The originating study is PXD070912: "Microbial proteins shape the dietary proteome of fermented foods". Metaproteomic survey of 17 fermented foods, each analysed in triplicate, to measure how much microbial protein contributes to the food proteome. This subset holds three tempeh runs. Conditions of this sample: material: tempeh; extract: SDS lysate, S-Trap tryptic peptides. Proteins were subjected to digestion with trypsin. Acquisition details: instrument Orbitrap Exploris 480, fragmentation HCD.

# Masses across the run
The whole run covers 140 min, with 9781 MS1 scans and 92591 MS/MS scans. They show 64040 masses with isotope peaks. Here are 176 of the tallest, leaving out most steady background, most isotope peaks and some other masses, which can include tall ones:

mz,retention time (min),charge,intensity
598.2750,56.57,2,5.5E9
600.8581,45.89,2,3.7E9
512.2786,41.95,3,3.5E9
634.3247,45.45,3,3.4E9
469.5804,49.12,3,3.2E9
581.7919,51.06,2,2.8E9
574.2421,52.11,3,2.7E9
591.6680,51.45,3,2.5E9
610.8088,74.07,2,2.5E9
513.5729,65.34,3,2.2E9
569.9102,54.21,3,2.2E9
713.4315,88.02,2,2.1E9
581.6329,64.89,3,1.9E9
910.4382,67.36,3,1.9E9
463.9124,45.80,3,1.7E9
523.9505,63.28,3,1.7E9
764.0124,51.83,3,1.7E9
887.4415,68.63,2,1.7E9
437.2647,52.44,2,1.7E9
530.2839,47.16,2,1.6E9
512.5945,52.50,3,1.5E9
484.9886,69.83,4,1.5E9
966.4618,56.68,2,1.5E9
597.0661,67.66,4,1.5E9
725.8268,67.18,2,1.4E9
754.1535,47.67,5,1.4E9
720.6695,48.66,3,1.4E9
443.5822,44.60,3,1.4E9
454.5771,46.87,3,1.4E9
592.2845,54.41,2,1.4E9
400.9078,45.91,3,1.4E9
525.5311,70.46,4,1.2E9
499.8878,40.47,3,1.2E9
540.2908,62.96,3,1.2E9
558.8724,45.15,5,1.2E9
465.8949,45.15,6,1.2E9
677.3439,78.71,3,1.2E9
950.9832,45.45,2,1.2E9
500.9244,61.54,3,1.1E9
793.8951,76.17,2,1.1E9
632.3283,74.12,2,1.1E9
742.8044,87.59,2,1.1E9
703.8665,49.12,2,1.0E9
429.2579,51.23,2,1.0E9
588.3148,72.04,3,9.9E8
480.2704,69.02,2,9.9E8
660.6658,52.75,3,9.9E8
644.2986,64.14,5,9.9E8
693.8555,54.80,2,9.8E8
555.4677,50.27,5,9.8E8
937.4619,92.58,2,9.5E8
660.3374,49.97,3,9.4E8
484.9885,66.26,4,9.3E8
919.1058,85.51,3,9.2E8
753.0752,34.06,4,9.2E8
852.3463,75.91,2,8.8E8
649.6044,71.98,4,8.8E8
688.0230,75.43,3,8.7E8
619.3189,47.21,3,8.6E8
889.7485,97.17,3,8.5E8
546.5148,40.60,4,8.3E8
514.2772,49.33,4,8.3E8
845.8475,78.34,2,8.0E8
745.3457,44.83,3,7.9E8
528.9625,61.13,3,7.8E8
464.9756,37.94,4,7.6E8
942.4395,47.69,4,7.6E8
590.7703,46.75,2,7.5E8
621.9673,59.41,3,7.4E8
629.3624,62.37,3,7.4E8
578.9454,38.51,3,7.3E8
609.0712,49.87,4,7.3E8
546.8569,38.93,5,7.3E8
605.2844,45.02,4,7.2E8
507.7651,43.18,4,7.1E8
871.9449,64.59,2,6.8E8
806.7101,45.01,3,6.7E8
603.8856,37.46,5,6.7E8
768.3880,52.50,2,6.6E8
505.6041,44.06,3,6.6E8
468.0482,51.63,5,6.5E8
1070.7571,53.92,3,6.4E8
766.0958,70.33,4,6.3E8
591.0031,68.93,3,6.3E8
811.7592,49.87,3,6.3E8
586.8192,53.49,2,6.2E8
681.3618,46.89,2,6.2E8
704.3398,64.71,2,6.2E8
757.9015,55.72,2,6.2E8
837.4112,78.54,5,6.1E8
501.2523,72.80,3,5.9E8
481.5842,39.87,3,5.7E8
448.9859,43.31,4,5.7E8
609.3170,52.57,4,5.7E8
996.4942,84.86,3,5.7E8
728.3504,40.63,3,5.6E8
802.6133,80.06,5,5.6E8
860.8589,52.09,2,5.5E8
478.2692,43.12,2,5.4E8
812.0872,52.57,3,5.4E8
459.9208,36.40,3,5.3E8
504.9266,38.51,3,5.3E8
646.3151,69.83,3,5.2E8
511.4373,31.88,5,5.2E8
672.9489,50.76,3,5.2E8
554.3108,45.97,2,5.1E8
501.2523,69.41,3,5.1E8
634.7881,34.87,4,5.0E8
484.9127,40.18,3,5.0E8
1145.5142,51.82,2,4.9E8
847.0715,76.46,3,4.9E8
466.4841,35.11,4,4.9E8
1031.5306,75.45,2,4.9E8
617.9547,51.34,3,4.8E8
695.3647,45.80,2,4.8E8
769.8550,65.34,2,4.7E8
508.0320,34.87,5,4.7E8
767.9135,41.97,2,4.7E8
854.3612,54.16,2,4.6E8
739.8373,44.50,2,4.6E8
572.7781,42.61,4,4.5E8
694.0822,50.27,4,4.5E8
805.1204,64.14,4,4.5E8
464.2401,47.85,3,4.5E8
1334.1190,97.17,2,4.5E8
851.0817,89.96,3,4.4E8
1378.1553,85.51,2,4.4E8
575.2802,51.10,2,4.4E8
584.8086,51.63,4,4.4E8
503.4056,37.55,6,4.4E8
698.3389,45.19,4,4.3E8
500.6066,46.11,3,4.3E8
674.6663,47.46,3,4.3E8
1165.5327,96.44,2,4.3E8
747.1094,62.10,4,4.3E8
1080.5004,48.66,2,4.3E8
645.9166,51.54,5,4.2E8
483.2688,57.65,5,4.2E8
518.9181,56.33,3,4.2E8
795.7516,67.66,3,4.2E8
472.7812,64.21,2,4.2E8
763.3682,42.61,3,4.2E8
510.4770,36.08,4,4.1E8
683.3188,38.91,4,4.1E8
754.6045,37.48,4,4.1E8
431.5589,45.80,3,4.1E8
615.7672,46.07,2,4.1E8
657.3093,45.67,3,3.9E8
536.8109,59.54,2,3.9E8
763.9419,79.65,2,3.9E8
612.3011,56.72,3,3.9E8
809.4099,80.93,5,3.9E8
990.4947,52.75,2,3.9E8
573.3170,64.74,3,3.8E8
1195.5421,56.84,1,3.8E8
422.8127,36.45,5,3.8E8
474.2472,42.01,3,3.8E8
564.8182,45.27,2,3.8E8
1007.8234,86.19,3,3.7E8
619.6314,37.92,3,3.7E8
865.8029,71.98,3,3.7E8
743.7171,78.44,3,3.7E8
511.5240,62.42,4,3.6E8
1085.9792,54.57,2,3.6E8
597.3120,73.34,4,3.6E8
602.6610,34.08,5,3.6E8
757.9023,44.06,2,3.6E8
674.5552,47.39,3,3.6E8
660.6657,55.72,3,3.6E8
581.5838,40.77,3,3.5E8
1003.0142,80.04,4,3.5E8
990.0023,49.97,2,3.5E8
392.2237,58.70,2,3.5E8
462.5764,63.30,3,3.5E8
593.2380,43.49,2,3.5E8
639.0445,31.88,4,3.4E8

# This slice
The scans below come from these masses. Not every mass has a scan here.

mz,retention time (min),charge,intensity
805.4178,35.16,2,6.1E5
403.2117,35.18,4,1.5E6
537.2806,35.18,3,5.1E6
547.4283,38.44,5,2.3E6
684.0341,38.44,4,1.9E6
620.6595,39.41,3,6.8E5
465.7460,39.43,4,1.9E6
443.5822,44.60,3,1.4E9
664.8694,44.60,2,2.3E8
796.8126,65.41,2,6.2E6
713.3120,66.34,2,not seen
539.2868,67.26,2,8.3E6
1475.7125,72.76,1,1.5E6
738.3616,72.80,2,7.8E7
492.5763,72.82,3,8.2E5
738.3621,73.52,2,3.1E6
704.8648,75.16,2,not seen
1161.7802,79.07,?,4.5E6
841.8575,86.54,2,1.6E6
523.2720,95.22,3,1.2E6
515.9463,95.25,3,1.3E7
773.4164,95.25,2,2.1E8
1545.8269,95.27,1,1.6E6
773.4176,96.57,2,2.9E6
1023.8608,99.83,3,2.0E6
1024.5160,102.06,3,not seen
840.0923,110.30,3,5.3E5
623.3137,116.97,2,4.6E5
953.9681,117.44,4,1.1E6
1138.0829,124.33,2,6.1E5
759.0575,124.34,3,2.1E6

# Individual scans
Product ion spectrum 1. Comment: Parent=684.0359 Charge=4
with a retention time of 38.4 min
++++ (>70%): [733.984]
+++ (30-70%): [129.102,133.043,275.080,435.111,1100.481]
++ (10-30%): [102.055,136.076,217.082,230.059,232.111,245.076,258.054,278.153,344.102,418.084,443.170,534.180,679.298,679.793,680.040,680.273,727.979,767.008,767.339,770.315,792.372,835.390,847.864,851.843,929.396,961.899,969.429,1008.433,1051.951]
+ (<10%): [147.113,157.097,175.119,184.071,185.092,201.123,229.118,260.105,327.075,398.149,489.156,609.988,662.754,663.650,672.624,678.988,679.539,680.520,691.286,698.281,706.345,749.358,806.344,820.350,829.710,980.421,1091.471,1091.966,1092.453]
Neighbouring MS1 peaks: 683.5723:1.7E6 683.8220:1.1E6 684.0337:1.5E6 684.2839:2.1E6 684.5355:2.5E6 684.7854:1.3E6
Likeliest peptide: C(cam)NC(cam)VPSGTYGNKHEC(cam)PC(cam)YRDMK (secure)
Fragment assignments: imm. E at 102.055 | y1-H2O at 129.102 | a1 at 133.043 | imm. Y at 136.076 | y1 at 147.113 | internal PS-CO at 157.097 | internal PS at 185.092 | internal C(cam)V-CO at 232.111 | b2-NH3 at 258.054 | internal C(cam)V at 260.105 | b2 at 275.080 | y2 at 278.153 | b3-NH3 at 418.084 | b3 at 435.111 | b4 at 534.180 | y16^3 at 672.624 | y10^2 at 698.281 | y18^3 at 733.984 | y19^3 at 767.008 | y19^3 iso1 at 767.339 | y20^3 at 820.350 | y13^2 at 847.864 | y14^2 at 929.396 | y7 at 969.429 | y16^2 at 1008.433 | y17^2 at 1051.951 | y18-H2O^2 at 1091.471 | y18-NH3^2 at 1091.966 | y18^2 at 1100.481

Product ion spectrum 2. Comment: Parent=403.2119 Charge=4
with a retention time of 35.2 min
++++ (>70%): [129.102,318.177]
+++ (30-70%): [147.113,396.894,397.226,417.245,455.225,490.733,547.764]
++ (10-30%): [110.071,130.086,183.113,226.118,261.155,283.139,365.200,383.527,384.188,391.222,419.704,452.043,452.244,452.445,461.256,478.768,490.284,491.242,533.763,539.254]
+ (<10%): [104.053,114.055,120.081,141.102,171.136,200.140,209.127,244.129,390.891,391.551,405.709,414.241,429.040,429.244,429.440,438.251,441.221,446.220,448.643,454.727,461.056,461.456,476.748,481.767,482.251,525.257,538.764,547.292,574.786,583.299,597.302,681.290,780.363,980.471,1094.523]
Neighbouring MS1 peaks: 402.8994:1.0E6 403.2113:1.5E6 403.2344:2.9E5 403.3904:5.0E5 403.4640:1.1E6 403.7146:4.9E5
Likeliest peptide: ADKVTDHAAANVVGNK (secure)
Fragment assignments: imm. H at 110.071 | y1-H2O at 129.102 | y1-NH3 at 130.086 | y1 at 147.113 | y4^2 at 209.127 | y2-NH3 at 244.129 | y2 at 261.155 | y3 at 318.177 | b7^2 at 384.188 | y4 at 417.245 | b8^2 at 419.704 | b9-H2O^2 at 446.220 | b9^2 at 455.225 | y10-NH3^2 at 482.251 | b11-H2O^2 at 538.764 | b11-NH3^2 at 539.254 | b11^2 at 547.764 | b12^2 at 597.302 | b10 at 980.471 | b11 at 1094.523

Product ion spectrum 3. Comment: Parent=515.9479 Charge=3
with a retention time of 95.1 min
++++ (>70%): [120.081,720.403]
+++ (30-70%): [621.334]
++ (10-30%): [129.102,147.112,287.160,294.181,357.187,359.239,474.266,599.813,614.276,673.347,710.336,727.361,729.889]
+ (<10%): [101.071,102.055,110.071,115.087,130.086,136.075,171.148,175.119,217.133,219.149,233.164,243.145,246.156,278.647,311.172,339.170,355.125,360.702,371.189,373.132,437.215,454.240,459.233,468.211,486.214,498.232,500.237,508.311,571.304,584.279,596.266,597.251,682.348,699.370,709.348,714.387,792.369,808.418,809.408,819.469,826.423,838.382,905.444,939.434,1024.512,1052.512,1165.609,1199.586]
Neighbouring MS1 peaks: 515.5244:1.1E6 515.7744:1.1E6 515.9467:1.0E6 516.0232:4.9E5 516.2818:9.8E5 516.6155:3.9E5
Likeliest peptide: QLEENLVVFDLAR (secure)
Fragment assignments: a1 at 101.071 | imm. E at 102.055 | imm. F at 120.081 | y1 at 175.119 | y2 at 246.156 | y5^2 at 311.172 | internal EEN-H2O at 355.125 | y3 at 359.239 | y6^2 at 360.702 | b3 at 371.189 | internal EEN at 373.132 | y4 at 474.266 | b4 at 500.237 | b5-H2O at 596.266 | b5-NH3 at 597.251 | b5 at 614.276 | y5 at 621.334 | a6 at 699.370 | b6-H2O at 709.348 | b6-NH3 at 710.336 | y6 at 720.403 | b6 at 727.361 | b7-H2O at 808.418 | b7-NH3 at 809.408 | y7 at 819.469 | b7 at 826.423
Looks chimeric with: NKNPFLFGSNRFETLFK (4+), giving y1 at 147.112 | b2 at 243.145 | y2 at 294.181 | b3 at 357.187 | b4 at 454.240 | y4 at 508.311 | b6 at 714.387

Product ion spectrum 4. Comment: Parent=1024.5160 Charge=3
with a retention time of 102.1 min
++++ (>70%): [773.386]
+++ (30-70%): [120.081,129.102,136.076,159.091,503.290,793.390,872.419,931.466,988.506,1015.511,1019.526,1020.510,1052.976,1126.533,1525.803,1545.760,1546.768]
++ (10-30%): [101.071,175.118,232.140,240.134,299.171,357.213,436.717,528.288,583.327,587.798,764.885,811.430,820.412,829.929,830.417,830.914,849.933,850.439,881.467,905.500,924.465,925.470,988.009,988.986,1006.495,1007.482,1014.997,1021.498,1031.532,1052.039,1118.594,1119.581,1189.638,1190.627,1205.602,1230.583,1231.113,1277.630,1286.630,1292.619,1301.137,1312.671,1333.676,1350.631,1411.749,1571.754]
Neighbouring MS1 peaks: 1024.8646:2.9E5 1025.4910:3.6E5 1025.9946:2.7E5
Likeliest peptide: GTVVLMPKN(deam)ELEVNPDGSAVDNLNAFLGR at M+1 (favoured); or GTVVLMPKN(deam)ELEVN(deam)PDGSAVDNLNAFLGR (outside chance)
A deamidated peptide is hard to tell from a heavier isotope of the unmodified one.
Fragment assignments, taking the likeliest candidate: imm. F at 120.081 | y1 at 175.118 | y2 at 232.140 | b3-H2O at 240.134 | internal LNA at 299.171 | b4 at 357.213 | b6-H2O at 583.327 | y15^2 at 773.386 | y16^2 at 830.417 | y16^2 iso1 at 830.914 | y9 at 1019.526 | y10 at 1118.594 | y11 at 1189.638 | y24-NH3^2 at 1292.619 | y24^2 at 1301.137 | b12 at 1312.671 | y13 at 1333.676 | b13 at 1411.749 | b14 at 1525.803 | y15 at 1545.760 | y15 iso1 at 1546.768

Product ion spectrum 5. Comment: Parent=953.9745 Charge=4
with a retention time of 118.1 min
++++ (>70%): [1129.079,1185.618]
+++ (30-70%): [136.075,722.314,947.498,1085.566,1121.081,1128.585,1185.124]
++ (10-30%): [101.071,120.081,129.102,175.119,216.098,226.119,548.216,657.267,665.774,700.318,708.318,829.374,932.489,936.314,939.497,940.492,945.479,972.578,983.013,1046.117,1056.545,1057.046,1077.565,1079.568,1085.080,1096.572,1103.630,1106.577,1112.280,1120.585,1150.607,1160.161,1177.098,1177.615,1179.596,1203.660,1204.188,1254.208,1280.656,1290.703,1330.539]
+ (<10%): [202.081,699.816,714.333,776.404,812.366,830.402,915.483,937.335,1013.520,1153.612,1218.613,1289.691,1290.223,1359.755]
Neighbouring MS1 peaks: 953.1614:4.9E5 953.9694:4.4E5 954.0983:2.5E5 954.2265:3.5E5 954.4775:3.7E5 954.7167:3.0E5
Likeliest peptide: unidentified

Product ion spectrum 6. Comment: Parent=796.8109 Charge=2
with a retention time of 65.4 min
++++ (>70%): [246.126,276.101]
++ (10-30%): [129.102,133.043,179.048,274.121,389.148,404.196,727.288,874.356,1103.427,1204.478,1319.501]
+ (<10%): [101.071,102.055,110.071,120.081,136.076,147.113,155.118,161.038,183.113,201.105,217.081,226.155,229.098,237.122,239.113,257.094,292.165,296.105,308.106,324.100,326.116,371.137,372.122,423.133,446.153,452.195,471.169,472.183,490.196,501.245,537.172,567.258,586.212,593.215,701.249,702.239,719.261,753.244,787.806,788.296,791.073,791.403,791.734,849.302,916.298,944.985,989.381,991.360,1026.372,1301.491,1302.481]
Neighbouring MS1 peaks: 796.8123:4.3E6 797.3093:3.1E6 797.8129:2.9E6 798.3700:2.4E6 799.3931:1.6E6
Likeliest peptide: C(cam)LDTNDFC(cam)YKPC(cam) (secure)
Fragment assignments: imm. F at 120.081 | a1 at 133.043 | imm. Y at 136.076 | y1-H2O at 161.038 | y1 at 179.048 | internal DT at 217.081 | internal KP at 226.155 | a2 at 246.126 | b2 at 274.121 | y2 at 276.101 | internal YK at 292.165 | internal C(cam)Y-CO at 296.105 | internal FC(cam) at 308.106 | internal C(cam)Y at 324.100 | b3-H2O at 371.137 | b3 at 389.148 | y3 at 404.196 | internal DFC(cam) at 423.133 | internal DTND at 446.153 | internal C(cam)YK at 452.195 | internal FC(cam)Y at 471.169 | b4-H2O at 472.183 | b4 at 490.196 | internal NDFC(cam) at 537.172 | y4 at 567.258 | b6-H2O at 701.249 | b6-NH3 at 702.239 | b6 at 719.261 | y5 at 727.288 | precursor-H2O^2 at 787.806 | precursor-NH3^2 at 788.296 | b7-NH3 at 849.302 | y6 at 874.356 | y7 at 989.381 | b8 at 1026.372 | y8 at 1103.427 | y9 at 1204.478 | y10-H2O at 1301.491 | y10-NH3 at 1302.481 | y10 at 1319.501

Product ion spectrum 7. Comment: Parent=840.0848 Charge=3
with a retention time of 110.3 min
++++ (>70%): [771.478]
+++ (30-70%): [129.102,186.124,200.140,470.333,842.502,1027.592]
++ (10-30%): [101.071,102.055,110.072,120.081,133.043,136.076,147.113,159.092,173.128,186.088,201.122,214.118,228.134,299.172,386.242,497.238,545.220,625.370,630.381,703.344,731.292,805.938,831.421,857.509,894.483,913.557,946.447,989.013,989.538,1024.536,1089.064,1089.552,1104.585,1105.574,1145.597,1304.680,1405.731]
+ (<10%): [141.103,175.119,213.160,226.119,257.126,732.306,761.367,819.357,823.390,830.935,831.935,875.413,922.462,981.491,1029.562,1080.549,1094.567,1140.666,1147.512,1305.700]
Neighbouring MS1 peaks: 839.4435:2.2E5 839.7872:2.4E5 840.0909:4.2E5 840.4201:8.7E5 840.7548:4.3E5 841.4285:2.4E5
Likeliest peptide: NVSDEWPYGVC(cam)AINAAPGFPIIK (secure)
Fragment assignments: imm. E at 102.055 | imm. F at 120.081 | y1-H2O at 129.102 | imm. C(cam) at 133.043 | imm. Y at 136.076 | y1 at 147.113 | imm. W at 159.092 | internal NA at 186.088 | a2 at 186.124 | internal IN-CO at 200.140 | b2 at 214.118 | internal APG at 226.119 | internal IN at 228.134 | internal NAA at 257.126 | internal AIN at 299.172 | y7^2 at 386.242 | y4 at 470.333 | b5 at 545.220 | internal PGFPII at 625.370 | b6 at 731.292 | y7 at 771.478 | y8 at 842.502 | y17^2 at 894.483 | y9 at 913.557 | y10 at 1027.592 | y11 at 1140.666 | b10 at 1147.512

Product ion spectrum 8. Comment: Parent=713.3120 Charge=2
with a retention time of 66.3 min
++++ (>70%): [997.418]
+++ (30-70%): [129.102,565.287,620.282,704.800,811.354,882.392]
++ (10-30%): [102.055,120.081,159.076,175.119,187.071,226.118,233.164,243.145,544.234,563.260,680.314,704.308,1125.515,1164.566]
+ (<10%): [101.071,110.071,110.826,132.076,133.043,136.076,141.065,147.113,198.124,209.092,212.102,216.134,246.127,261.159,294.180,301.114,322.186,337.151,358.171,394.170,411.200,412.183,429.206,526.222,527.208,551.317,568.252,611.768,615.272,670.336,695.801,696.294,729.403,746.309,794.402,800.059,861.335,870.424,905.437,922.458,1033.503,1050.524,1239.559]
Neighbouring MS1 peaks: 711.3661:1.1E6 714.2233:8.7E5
Likeliest peptide: GENKDAMDGWFR (secure)
Fragment assignments: imm. E at 102.055 | imm. F at 120.081 | a2 at 159.076 | y1 at 175.119 | b2 at 187.071 | internal NK at 243.145 | b3 at 301.114 | y2 at 322.186 | internal NKD at 358.171 | b4-H2O at 411.200 | b4-NH3 at 412.183 | b4 at 429.206 | b5-H2O at 526.222 | b5-NH3 at 527.208 | b5 at 544.234 | y9^2 at 563.260 | y4 at 565.287 | y10-NH3^2 at 611.768 | b6 at 615.272 | y10^2 at 620.282 | y5 at 680.314 | precursor-H2O^2 at 704.308 | precursor-NH3^2 at 704.800 | b7 at 746.309 | y6 at 811.354 | b8 at 861.335 | y7 at 882.392 | y8 at 997.418 | y9 at 1125.515 | y10 at 1239.559

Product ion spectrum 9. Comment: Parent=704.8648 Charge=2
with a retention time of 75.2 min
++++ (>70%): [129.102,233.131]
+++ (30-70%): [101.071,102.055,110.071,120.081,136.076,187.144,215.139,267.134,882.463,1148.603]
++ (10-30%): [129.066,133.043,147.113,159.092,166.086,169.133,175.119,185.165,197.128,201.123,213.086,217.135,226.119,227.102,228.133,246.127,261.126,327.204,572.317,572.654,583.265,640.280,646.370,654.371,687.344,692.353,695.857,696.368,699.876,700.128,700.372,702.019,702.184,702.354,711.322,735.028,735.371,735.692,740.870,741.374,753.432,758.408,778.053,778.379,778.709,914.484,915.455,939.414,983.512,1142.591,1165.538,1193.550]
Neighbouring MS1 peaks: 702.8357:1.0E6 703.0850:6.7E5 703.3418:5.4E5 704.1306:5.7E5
Likeliest peptide: M(ox)IPTKPMVVETF (uncertain)
Fragment assignments: imm. E at 102.055 | imm. F at 120.081 | y1 at 166.086 | b2-CH4SO at 197.128 | a2 at 233.131 | b2 at 261.126 | y2 at 267.134 | internal PTK at 327.204 | precursor-H2O^2 at 695.857 | b8 at 914.484 | b10 at 1142.591 | y10 at 1148.603

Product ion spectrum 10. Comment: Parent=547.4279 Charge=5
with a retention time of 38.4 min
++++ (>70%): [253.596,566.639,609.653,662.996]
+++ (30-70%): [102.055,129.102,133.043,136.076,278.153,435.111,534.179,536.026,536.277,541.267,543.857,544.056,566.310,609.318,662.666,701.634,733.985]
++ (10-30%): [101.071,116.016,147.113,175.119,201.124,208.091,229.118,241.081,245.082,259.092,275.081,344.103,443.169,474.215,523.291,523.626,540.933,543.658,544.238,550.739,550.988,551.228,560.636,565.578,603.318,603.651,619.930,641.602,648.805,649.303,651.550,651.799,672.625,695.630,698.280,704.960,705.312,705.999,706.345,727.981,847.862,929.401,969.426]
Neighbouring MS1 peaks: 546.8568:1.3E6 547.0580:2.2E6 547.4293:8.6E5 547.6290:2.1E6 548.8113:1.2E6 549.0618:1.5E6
Same neutral mass as scan 1, in a different charge state and at about the same time. The peaks in common include scan 1's y1, y2, y7, y10^2, y13^2, y14^2, y16^3 and y18^3.
Likeliest peptide: C(cam)NC(cam)VPSGTYGNKHEC(cam)PC(cam)YRDMK (secure)
Fragment assignments: imm. E at 102.055 | y1-H2O at 129.102 | a1 at 133.043 | imm. Y at 136.076 | y1 at 147.113 | b2 at 275.081 | y2 at 278.153 | b3 at 435.111 | b4 at 534.179 | y13^3 at 565.578 | y14^3 at 619.930 | y16^3 at 672.625 | y10^2 at 698.280 | y17^3 at 701.634 | y18^3 at 733.985 | y13^2 at 847.862 | y14^2 at 929.401 | y7 at 969.426

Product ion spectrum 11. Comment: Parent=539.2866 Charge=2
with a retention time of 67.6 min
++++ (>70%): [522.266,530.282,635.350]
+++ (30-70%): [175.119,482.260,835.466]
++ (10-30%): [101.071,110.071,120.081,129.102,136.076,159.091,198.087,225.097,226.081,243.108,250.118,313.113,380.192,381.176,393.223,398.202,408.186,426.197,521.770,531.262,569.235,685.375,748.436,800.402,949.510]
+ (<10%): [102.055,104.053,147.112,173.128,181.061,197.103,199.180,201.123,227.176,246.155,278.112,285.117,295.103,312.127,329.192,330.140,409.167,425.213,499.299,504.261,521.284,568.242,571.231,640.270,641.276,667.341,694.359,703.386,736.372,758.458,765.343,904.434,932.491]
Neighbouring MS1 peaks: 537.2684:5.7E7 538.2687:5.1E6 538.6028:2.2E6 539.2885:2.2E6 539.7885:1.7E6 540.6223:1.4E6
Likeliest peptide: QNSLLEFAR (secure)
Fragment assignments: a1 at 101.071 | imm. E at 102.055 | imm. F at 120.081 | internal SL-CO at 173.128 | y1 at 175.119 | internal LL-CO at 199.180 | internal SL at 201.123 | b2-H2O at 225.097 | b2-NH3 at 226.081 | internal LL at 227.176 | b2 at 243.108 | y2 at 246.155 | b3-H2O at 312.127 | b3-NH3 at 313.113 | b3 at 330.140 | y3 at 393.223 | b4-H2O at 425.213 | b4-NH3 at 426.197 | y4-H2O at 504.261 | y4 at 522.266 | precursor-H2O^2 at 530.282 | y5 at 635.350 | b6-H2O at 667.341 | y6 at 748.436 | y7 at 835.466 | y8 at 949.510

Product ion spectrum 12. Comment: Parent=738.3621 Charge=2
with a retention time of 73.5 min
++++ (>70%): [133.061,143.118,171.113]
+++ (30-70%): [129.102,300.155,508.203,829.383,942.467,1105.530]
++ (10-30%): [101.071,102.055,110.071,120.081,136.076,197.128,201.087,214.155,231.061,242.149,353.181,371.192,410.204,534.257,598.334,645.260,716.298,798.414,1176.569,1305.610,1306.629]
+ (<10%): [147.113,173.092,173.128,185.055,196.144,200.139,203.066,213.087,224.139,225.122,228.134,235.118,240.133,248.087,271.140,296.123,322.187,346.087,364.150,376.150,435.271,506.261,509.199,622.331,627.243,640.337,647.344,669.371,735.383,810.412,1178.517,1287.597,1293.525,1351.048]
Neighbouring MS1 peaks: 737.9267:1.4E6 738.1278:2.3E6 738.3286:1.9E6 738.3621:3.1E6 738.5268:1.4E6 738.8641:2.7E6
Likeliest peptide: AVEAYLLAHPDYN (secure)
Fragment assignments: imm. E at 102.055 | imm. H at 110.071 | y1 at 133.061 | imm. Y at 136.076 | a2 at 143.118 | b2 at 171.113 | internal EA-CO at 173.092 | internal EA at 201.087 | internal PD at 213.087 | internal HP at 235.118 | y2 at 296.123 | b3 at 300.155 | internal LAH at 322.187 | b4-H2O at 353.181 | internal EAY at 364.150 | b4 at 371.192 | internal PDY at 376.150 | internal LLAH at 435.271 | a5 at 506.261 | y4 at 508.203 | b5 at 534.257 | y5 at 645.260 | b6 at 647.344 | y6 at 716.298 | y7 at 829.383 | y8 at 942.467 | y9 at 1105.530 | y10 at 1176.569 | y11-H2O at 1287.597 | y11 at 1305.610

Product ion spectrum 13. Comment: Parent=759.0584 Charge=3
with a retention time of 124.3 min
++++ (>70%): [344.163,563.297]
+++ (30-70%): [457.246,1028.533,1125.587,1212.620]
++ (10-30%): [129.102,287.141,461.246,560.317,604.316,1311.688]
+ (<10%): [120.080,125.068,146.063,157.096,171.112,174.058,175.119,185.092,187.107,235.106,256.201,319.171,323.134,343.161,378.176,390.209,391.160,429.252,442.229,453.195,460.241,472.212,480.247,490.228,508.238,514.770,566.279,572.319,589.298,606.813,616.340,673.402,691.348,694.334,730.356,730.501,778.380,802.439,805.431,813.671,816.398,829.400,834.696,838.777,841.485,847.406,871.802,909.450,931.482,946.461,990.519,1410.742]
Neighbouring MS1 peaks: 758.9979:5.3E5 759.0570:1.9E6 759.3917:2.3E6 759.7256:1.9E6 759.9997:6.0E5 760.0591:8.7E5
Likeliest peptide: (ac)-MLGIFSSSVVSPPEELVAAGSR (secure)
Fragment assignments: imm. F at 120.080 | a1 at 146.063 | internal SP-CO at 157.096 | internal LG at 171.112 | b1 at 174.058 | y1 at 175.119 | internal SP at 185.092 | internal SV at 187.107 | internal FS at 235.106 | b2 at 287.141 | y3 at 319.171 | b3 at 344.163 | y4 at 390.209 | a4 at 429.252 | internal PPEE at 453.195 | b4 at 457.246 | y5 at 461.246 | y10^2 at 514.770 | y6 at 560.317 | y11^2 at 563.297 | internal PPEEL at 566.279 | b5 at 604.316 | y12^2 at 606.813 | y7 at 673.402 | b6 at 691.348 | b7 at 778.380 | y8 at 802.439 | b8-H2O at 847.406 | y9 at 931.482 | b9-H2O at 946.461 | y10 at 1028.533 | y11 at 1125.587 | y12 at 1212.620 | y13 at 1311.688

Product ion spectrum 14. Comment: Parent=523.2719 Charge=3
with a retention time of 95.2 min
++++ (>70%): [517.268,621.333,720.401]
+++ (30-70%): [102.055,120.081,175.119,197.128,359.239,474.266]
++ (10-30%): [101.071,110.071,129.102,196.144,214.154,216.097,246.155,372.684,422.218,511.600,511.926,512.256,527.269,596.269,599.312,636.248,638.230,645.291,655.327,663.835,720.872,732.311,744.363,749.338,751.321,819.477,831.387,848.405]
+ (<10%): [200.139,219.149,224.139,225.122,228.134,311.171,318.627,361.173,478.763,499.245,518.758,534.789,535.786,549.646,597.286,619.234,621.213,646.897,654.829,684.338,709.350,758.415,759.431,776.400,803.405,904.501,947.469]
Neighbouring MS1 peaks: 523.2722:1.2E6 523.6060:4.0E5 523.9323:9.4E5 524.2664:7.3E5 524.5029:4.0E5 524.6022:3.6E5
Against scan 3, the neutral mass is about 21.97 Da heavier. Recurring here: that scan's y1, y2, y3, y4, y5, y5^2, y6 and y7. Moved by the same mass: that scan's b6 to 749.338, b7 to 848.405.
Likeliest peptide: QLEENLVVFDLAR, carrying a sodium ion in place of a proton (+21.982 Da) at an undetermined site (probable)
Fragment assignments: a1 at 101.071 | imm. E at 102.055 | imm. F at 120.081 | y1 at 175.119 | internal NL-CO at 200.139 | a2 at 214.154 | b2-H2O at 224.139 | b2-NH3 at 225.122 | internal NL at 228.134 | y2 at 246.155 | y5^2 at 311.171 | y3 at 359.239 | y4 at 474.266 | precursor-H2O^3 at 517.268 | y10^2 at 599.312 | b5-NH3 at 619.234 | y5 at 621.333 | y11-H2O^2 at 654.829 | y11-NH3^2 at 655.327 | y11^2 at 663.835 | y6 at 720.401 | b6-NH3 at 732.311 | b6 at 749.338 | y7 at 819.477 | b7-NH3 at 831.387 | b7 at 848.405 | b8 at 947.469

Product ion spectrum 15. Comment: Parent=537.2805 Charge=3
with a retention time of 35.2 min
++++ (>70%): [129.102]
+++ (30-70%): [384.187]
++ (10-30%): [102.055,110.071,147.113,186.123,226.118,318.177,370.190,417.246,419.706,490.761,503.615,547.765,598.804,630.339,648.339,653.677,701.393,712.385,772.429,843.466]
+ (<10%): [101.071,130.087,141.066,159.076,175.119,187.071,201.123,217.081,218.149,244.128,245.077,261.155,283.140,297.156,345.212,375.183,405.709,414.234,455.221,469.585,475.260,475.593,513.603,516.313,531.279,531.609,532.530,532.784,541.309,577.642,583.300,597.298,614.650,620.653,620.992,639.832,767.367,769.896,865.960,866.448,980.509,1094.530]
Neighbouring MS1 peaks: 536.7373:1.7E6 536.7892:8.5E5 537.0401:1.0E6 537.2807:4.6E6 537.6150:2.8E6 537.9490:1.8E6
The same neutral mass as scan 2, in a different charge state and at about the same time. The peaks in common include that scan's b9^2, b11, b11^2, b12^2, y1, y2, y3 and y4.
Likeliest peptide: ADKVTDHAAANVVGNK (secure)
Fragment assignments: imm. H at 110.071 | y1-H2O at 129.102 | y1-NH3 at 130.087 | y1 at 147.113 | a2 at 159.076 | b2 at 187.071 | internal VT at 201.123 | internal TD at 217.081 | y2-NH3 at 244.128 | y2 at 261.155 | b3-H2O at 297.156 | y3 at 318.177 | b7-H2O^2 at 375.183 | b7^2 at 384.187 | b4 at 414.234 | y4 at 417.246 | b8^2 at 419.706 | b9^2 at 455.221 | y14^3 at 475.260 | y14^3 iso1 at 475.593 | y10^2 at 490.761 | y15^3 at 513.603 | y5 at 516.313 | precursor-H2O^3 at 531.279 | precursor-NH3^3 at 531.609 | b11^2 at 547.765 | b12^2 at 597.298 | y12^2 at 598.804 | y13^2 at 648.339 | y7 at 701.393 | y14^2 at 712.385 | b7 at 767.367 | y15^2 at 769.896 | y8 at 772.429 | y9 at 843.466 | b11 at 1094.530

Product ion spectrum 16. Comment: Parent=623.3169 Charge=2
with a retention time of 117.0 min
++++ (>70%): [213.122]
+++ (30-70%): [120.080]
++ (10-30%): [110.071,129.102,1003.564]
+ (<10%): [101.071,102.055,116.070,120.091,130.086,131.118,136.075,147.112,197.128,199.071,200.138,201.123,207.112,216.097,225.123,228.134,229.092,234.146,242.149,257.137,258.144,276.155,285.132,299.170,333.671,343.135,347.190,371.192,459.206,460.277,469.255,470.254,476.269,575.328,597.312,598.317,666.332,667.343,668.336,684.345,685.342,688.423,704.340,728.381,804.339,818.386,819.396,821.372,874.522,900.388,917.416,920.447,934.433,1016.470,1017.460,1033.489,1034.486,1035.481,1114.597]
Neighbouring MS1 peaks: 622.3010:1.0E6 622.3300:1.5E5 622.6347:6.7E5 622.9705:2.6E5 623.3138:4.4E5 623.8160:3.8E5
Likeliest peptide: NNNPFSFLVPP (secure)
Fragment assignments: y1 at 116.070 | imm. F at 120.080 | internal VP at 197.128 | y2 at 213.122 | b2 at 229.092 | b3 at 343.135 | b8-NH3 at 917.416 | b8 at 934.433 | b9-NH3 at 1016.470

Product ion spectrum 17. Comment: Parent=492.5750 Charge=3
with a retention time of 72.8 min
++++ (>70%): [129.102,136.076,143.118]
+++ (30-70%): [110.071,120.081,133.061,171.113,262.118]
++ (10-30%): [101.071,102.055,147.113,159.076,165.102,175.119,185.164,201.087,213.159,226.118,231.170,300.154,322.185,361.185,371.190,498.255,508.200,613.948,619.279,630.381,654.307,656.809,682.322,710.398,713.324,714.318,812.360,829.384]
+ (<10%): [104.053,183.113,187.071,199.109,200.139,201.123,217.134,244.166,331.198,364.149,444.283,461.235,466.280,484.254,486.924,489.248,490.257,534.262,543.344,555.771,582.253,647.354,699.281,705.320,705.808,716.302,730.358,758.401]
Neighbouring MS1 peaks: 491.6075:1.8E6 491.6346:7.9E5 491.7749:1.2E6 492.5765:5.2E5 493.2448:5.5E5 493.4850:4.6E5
The same neutral mass as scan 12, in a different charge state. The peaks in common include that scan's b2, b3, b4, b5, y1, y4, y6 and y7.
Likeliest peptide: AVEAYLLAHPDYN (secure)
Fragment assignments: imm. E at 102.055 | imm. H at 110.071 | y1 at 133.061 | imm. Y at 136.076 | a2 at 143.118 | b2 at 171.113 | b3 at 300.154 | internal LAH at 322.185 | internal EAY at 364.149 | b4 at 371.190 | y4 at 508.200 | b5 at 534.262 | y6-NH3 at 699.281 | y6 at 716.302 | y7-NH3 at 812.360 | y7 at 829.384

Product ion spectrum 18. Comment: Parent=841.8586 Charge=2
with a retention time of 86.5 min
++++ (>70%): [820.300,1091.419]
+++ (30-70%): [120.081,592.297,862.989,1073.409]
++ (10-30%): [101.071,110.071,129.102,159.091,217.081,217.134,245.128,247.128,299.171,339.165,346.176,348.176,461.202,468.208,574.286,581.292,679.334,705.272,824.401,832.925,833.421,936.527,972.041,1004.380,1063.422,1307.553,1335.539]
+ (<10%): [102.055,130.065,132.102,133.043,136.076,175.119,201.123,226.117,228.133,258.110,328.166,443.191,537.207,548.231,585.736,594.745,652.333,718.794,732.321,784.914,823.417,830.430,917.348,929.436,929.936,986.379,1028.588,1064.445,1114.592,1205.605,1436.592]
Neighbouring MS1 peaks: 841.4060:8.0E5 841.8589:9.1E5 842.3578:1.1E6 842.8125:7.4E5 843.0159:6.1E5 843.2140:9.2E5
Likeliest peptide: SRDWC(cam)DPSSPFTDL (secure)
Fragment assignments: imm. F at 120.081 | y1 at 132.102 | imm. C(cam) at 133.043 | imm. W at 159.091 | internal TD at 217.081 | internal PF-CO at 217.134 | internal PF at 245.128 | y2 at 247.128 | internal PFT-H2O at 328.166 | internal PFT at 346.176 | y3 at 348.176 | internal PFTD at 461.202 | b9-H2O^2 at 537.207 | y5-H2O at 574.286 | b10-H2O^2 at 585.736 | y5 at 592.297 | b10^2 at 594.745 | y6 at 679.334 | b5 at 705.272 | b12^2 at 718.794 | b6 at 820.300 | b7 at 917.348 | b8-H2O at 986.379 | b8 at 1004.380 | a9 at 1063.422 | b9-H2O at 1073.409 | b9 at 1091.419 | b11 at 1335.539 | b12 at 1436.592

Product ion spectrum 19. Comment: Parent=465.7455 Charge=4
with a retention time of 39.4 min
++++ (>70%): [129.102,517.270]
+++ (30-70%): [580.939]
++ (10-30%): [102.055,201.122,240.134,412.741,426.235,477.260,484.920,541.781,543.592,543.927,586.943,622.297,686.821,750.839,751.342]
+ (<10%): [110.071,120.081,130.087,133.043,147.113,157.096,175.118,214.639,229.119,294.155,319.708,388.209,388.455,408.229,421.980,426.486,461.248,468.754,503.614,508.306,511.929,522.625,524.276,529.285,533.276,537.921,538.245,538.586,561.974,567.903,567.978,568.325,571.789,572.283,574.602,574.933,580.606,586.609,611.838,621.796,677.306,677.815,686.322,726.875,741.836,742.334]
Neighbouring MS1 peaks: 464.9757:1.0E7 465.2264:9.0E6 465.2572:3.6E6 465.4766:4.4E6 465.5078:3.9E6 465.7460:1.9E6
Likeliest peptide: (pyro)-QAKPPGRPFGGPSGDRPR (probable)
Fragment assignments: imm. F at 120.081 | y1 at 175.118 | y3^2 at 214.639 | b7^3 at 240.134 | b4 at 408.229 | precursor-H2O^4 at 461.248 | y14^3 at 484.920 | y15^3 at 517.270 | y11^2 at 571.789 | y14^2 at 726.875

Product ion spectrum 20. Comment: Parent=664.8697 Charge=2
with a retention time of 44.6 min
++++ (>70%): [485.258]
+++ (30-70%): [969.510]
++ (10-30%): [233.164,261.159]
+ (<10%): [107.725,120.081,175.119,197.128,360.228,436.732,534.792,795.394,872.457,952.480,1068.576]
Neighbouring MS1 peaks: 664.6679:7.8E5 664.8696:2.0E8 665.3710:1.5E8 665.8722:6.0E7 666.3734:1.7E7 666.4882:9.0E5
Likeliest peptide: FLVPPQESQKR (probable)
Fragment assignments: imm. F at 120.081 | y1 at 175.119 | internal VP at 197.128 | a2 at 233.164 | b2 at 261.159 | b3 at 360.228 | y7^2 at 436.732 | y8^2 at 485.258 | y9^2 at 534.792 | y7 at 872.457 | y8-NH3 at 952.480 | y8 at 969.510 | y9 at 1068.576

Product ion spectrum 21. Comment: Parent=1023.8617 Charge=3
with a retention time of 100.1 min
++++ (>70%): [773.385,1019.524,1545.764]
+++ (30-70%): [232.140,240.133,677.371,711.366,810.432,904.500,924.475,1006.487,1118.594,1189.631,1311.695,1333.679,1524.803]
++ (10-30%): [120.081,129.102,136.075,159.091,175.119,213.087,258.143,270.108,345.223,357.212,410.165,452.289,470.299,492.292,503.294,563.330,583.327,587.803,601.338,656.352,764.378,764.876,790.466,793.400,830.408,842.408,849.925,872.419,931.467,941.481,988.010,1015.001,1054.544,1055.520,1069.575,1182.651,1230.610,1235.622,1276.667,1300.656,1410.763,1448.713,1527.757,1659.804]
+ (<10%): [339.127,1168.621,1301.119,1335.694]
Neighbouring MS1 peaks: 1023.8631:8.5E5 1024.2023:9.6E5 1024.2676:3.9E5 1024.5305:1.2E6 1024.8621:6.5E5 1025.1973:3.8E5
Likeliest peptide: GTVVLMPKNELEVNPDGSAVDNLNAFLGR (secure)
Fragment assignments: imm. F at 120.081 | y1 at 175.119 | internal PD at 213.087 | y2 at 232.140 | b3-H2O at 240.133 | b3 at 258.143 | internal PDG at 270.108 | y3 at 345.223 | b4 at 357.212 | b5-H2O at 452.289 | b5 at 470.299 | y4 at 492.292 | y5 at 563.330 | b6-H2O at 583.327 | b6 at 601.338 | b12^2 at 656.352 | y6 at 677.371 | internal PKNELE at 711.366 | y15-H2O^2 at 764.378 | y15-NH3^2 at 764.876 | y15^2 at 773.385 | y16^2 at 830.408 | y8 at 904.500 | y9 at 1019.524 | b10 at 1069.575 | y10 at 1118.594 | b11 at 1182.651 | y11 at 1189.631 | y12 at 1276.667 | b12 at 1311.695 | y13 at 1333.679 | b13 at 1410.763 | y14 at 1448.713 | b14 at 1524.803 | y15-H2O at 1527.757 | y15 at 1545.764 | y16 at 1659.804

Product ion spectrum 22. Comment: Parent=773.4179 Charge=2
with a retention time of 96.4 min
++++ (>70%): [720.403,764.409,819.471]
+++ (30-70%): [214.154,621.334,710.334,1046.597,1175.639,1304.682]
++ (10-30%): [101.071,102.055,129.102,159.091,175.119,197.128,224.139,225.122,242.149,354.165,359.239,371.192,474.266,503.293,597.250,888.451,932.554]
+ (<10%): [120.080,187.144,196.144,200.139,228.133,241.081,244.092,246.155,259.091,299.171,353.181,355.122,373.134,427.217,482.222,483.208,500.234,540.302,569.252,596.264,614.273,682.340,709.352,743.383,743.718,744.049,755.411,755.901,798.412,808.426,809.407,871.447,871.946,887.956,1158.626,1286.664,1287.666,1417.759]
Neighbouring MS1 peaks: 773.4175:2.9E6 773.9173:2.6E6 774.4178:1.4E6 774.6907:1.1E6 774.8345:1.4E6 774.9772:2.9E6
Same neutral mass as scan 3, at another charge. Recurring here: scan 3's b5, y1, y2, y3, y4, y5, y6 and y7.
Likeliest peptide: QLEENLVVFDLAR (secure)
Fragment assignments: a1 at 101.071 | imm. E at 102.055 | imm. F at 120.080 | y1 at 175.119 | internal NL-CO at 200.139 | a2 at 214.154 | b2-H2O at 224.139 | b2-NH3 at 225.122 | internal NL at 228.133 | internal EE-H2O at 241.081 | b2 at 242.149 | internal EN at 244.092 | y2 at 246.155 | internal EE at 259.091 | b3-H2O at 353.181 | b3-NH3 at 354.165 | internal EEN-H2O at 355.122 | y3 at 359.239 | b3 at 371.192 | internal EEN at 373.134 | y4 at 474.266 | b4-H2O at 482.222 | b4-NH3 at 483.208 | b4 at 500.234 | b5-H2O at 596.264 | b5-NH3 at 597.250 | b5 at 614.273 | y5 at 621.334 | b6-H2O at 709.352 | b6-NH3 at 710.334 | y6 at 720.403 | precursor-H2O^2 at 764.409 | b7-NH3 at 809.407 | y7 at 819.471 | y8 at 932.554 | y9 at 1046.597 | y10 at 1175.639 | y11-H2O at 1286.664 | y11-NH3 at 1287.666 | y11 at 1304.682 | y12 at 1417.759

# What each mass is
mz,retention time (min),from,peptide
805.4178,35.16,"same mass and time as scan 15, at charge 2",ADKVTDHAAANVVGNK
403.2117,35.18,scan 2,ADKVTDHAAANVVGNK
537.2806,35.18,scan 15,ADKVTDHAAANVVGNK
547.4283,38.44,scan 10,C(cam)NC(cam)VPSGTYGNKHEC(cam)PC(cam)YRDMK
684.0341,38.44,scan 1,C(cam)NC(cam)VPSGTYGNKHEC(cam)PC(cam)YRDMK
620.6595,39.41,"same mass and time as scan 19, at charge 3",(pyro)-QAKPPGRPFGGPSGDRPR
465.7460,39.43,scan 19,(pyro)-QAKPPGRPFGGPSGDRPR
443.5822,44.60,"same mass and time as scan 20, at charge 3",FLVPPQESQKR
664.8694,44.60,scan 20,FLVPPQESQKR
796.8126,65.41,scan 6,C(cam)LDTNDFC(cam)YKPC(cam)
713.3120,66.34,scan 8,GENKDAMDGWFR
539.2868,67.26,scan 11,QNSLLEFAR
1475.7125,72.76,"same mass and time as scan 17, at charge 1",AVEAYLLAHPDYN
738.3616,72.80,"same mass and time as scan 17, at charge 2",AVEAYLLAHPDYN
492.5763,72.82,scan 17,AVEAYLLAHPDYN
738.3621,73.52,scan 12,AVEAYLLAHPDYN
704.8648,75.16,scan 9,M(ox)IPTKPMVVETF (only a guess)
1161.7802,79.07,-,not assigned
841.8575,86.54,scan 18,SRDWC(cam)DPSSPFTDL
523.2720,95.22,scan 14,QLEENLVVFDLAR with a sodium ion in place of a proton (+21.982 Da) (unlocalised)
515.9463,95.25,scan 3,QLEENLVVFDLAR
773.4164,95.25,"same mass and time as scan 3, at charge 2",QLEENLVVFDLAR
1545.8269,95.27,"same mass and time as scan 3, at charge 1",QLEENLVVFDLAR
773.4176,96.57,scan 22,QLEENLVVFDLAR
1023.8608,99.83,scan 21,GTVVLMPKNELEVNPDGSAVDNLNAFLGR
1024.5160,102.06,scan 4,GTVVLMPKN(deam)ELEVNPDGSAVDNLNAFLGR at M+1 (uncertain)
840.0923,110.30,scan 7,NVSDEWPYGVC(cam)AINAAPGFPIIK
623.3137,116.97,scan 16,NNNPFSFLVPP
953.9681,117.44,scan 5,not assigned
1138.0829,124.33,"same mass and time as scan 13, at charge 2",(ac)-MLGIFSSSVVSPPEELVAAGSR
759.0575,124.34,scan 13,(ac)-MLGIFSSSVVSPPEELVAAGSR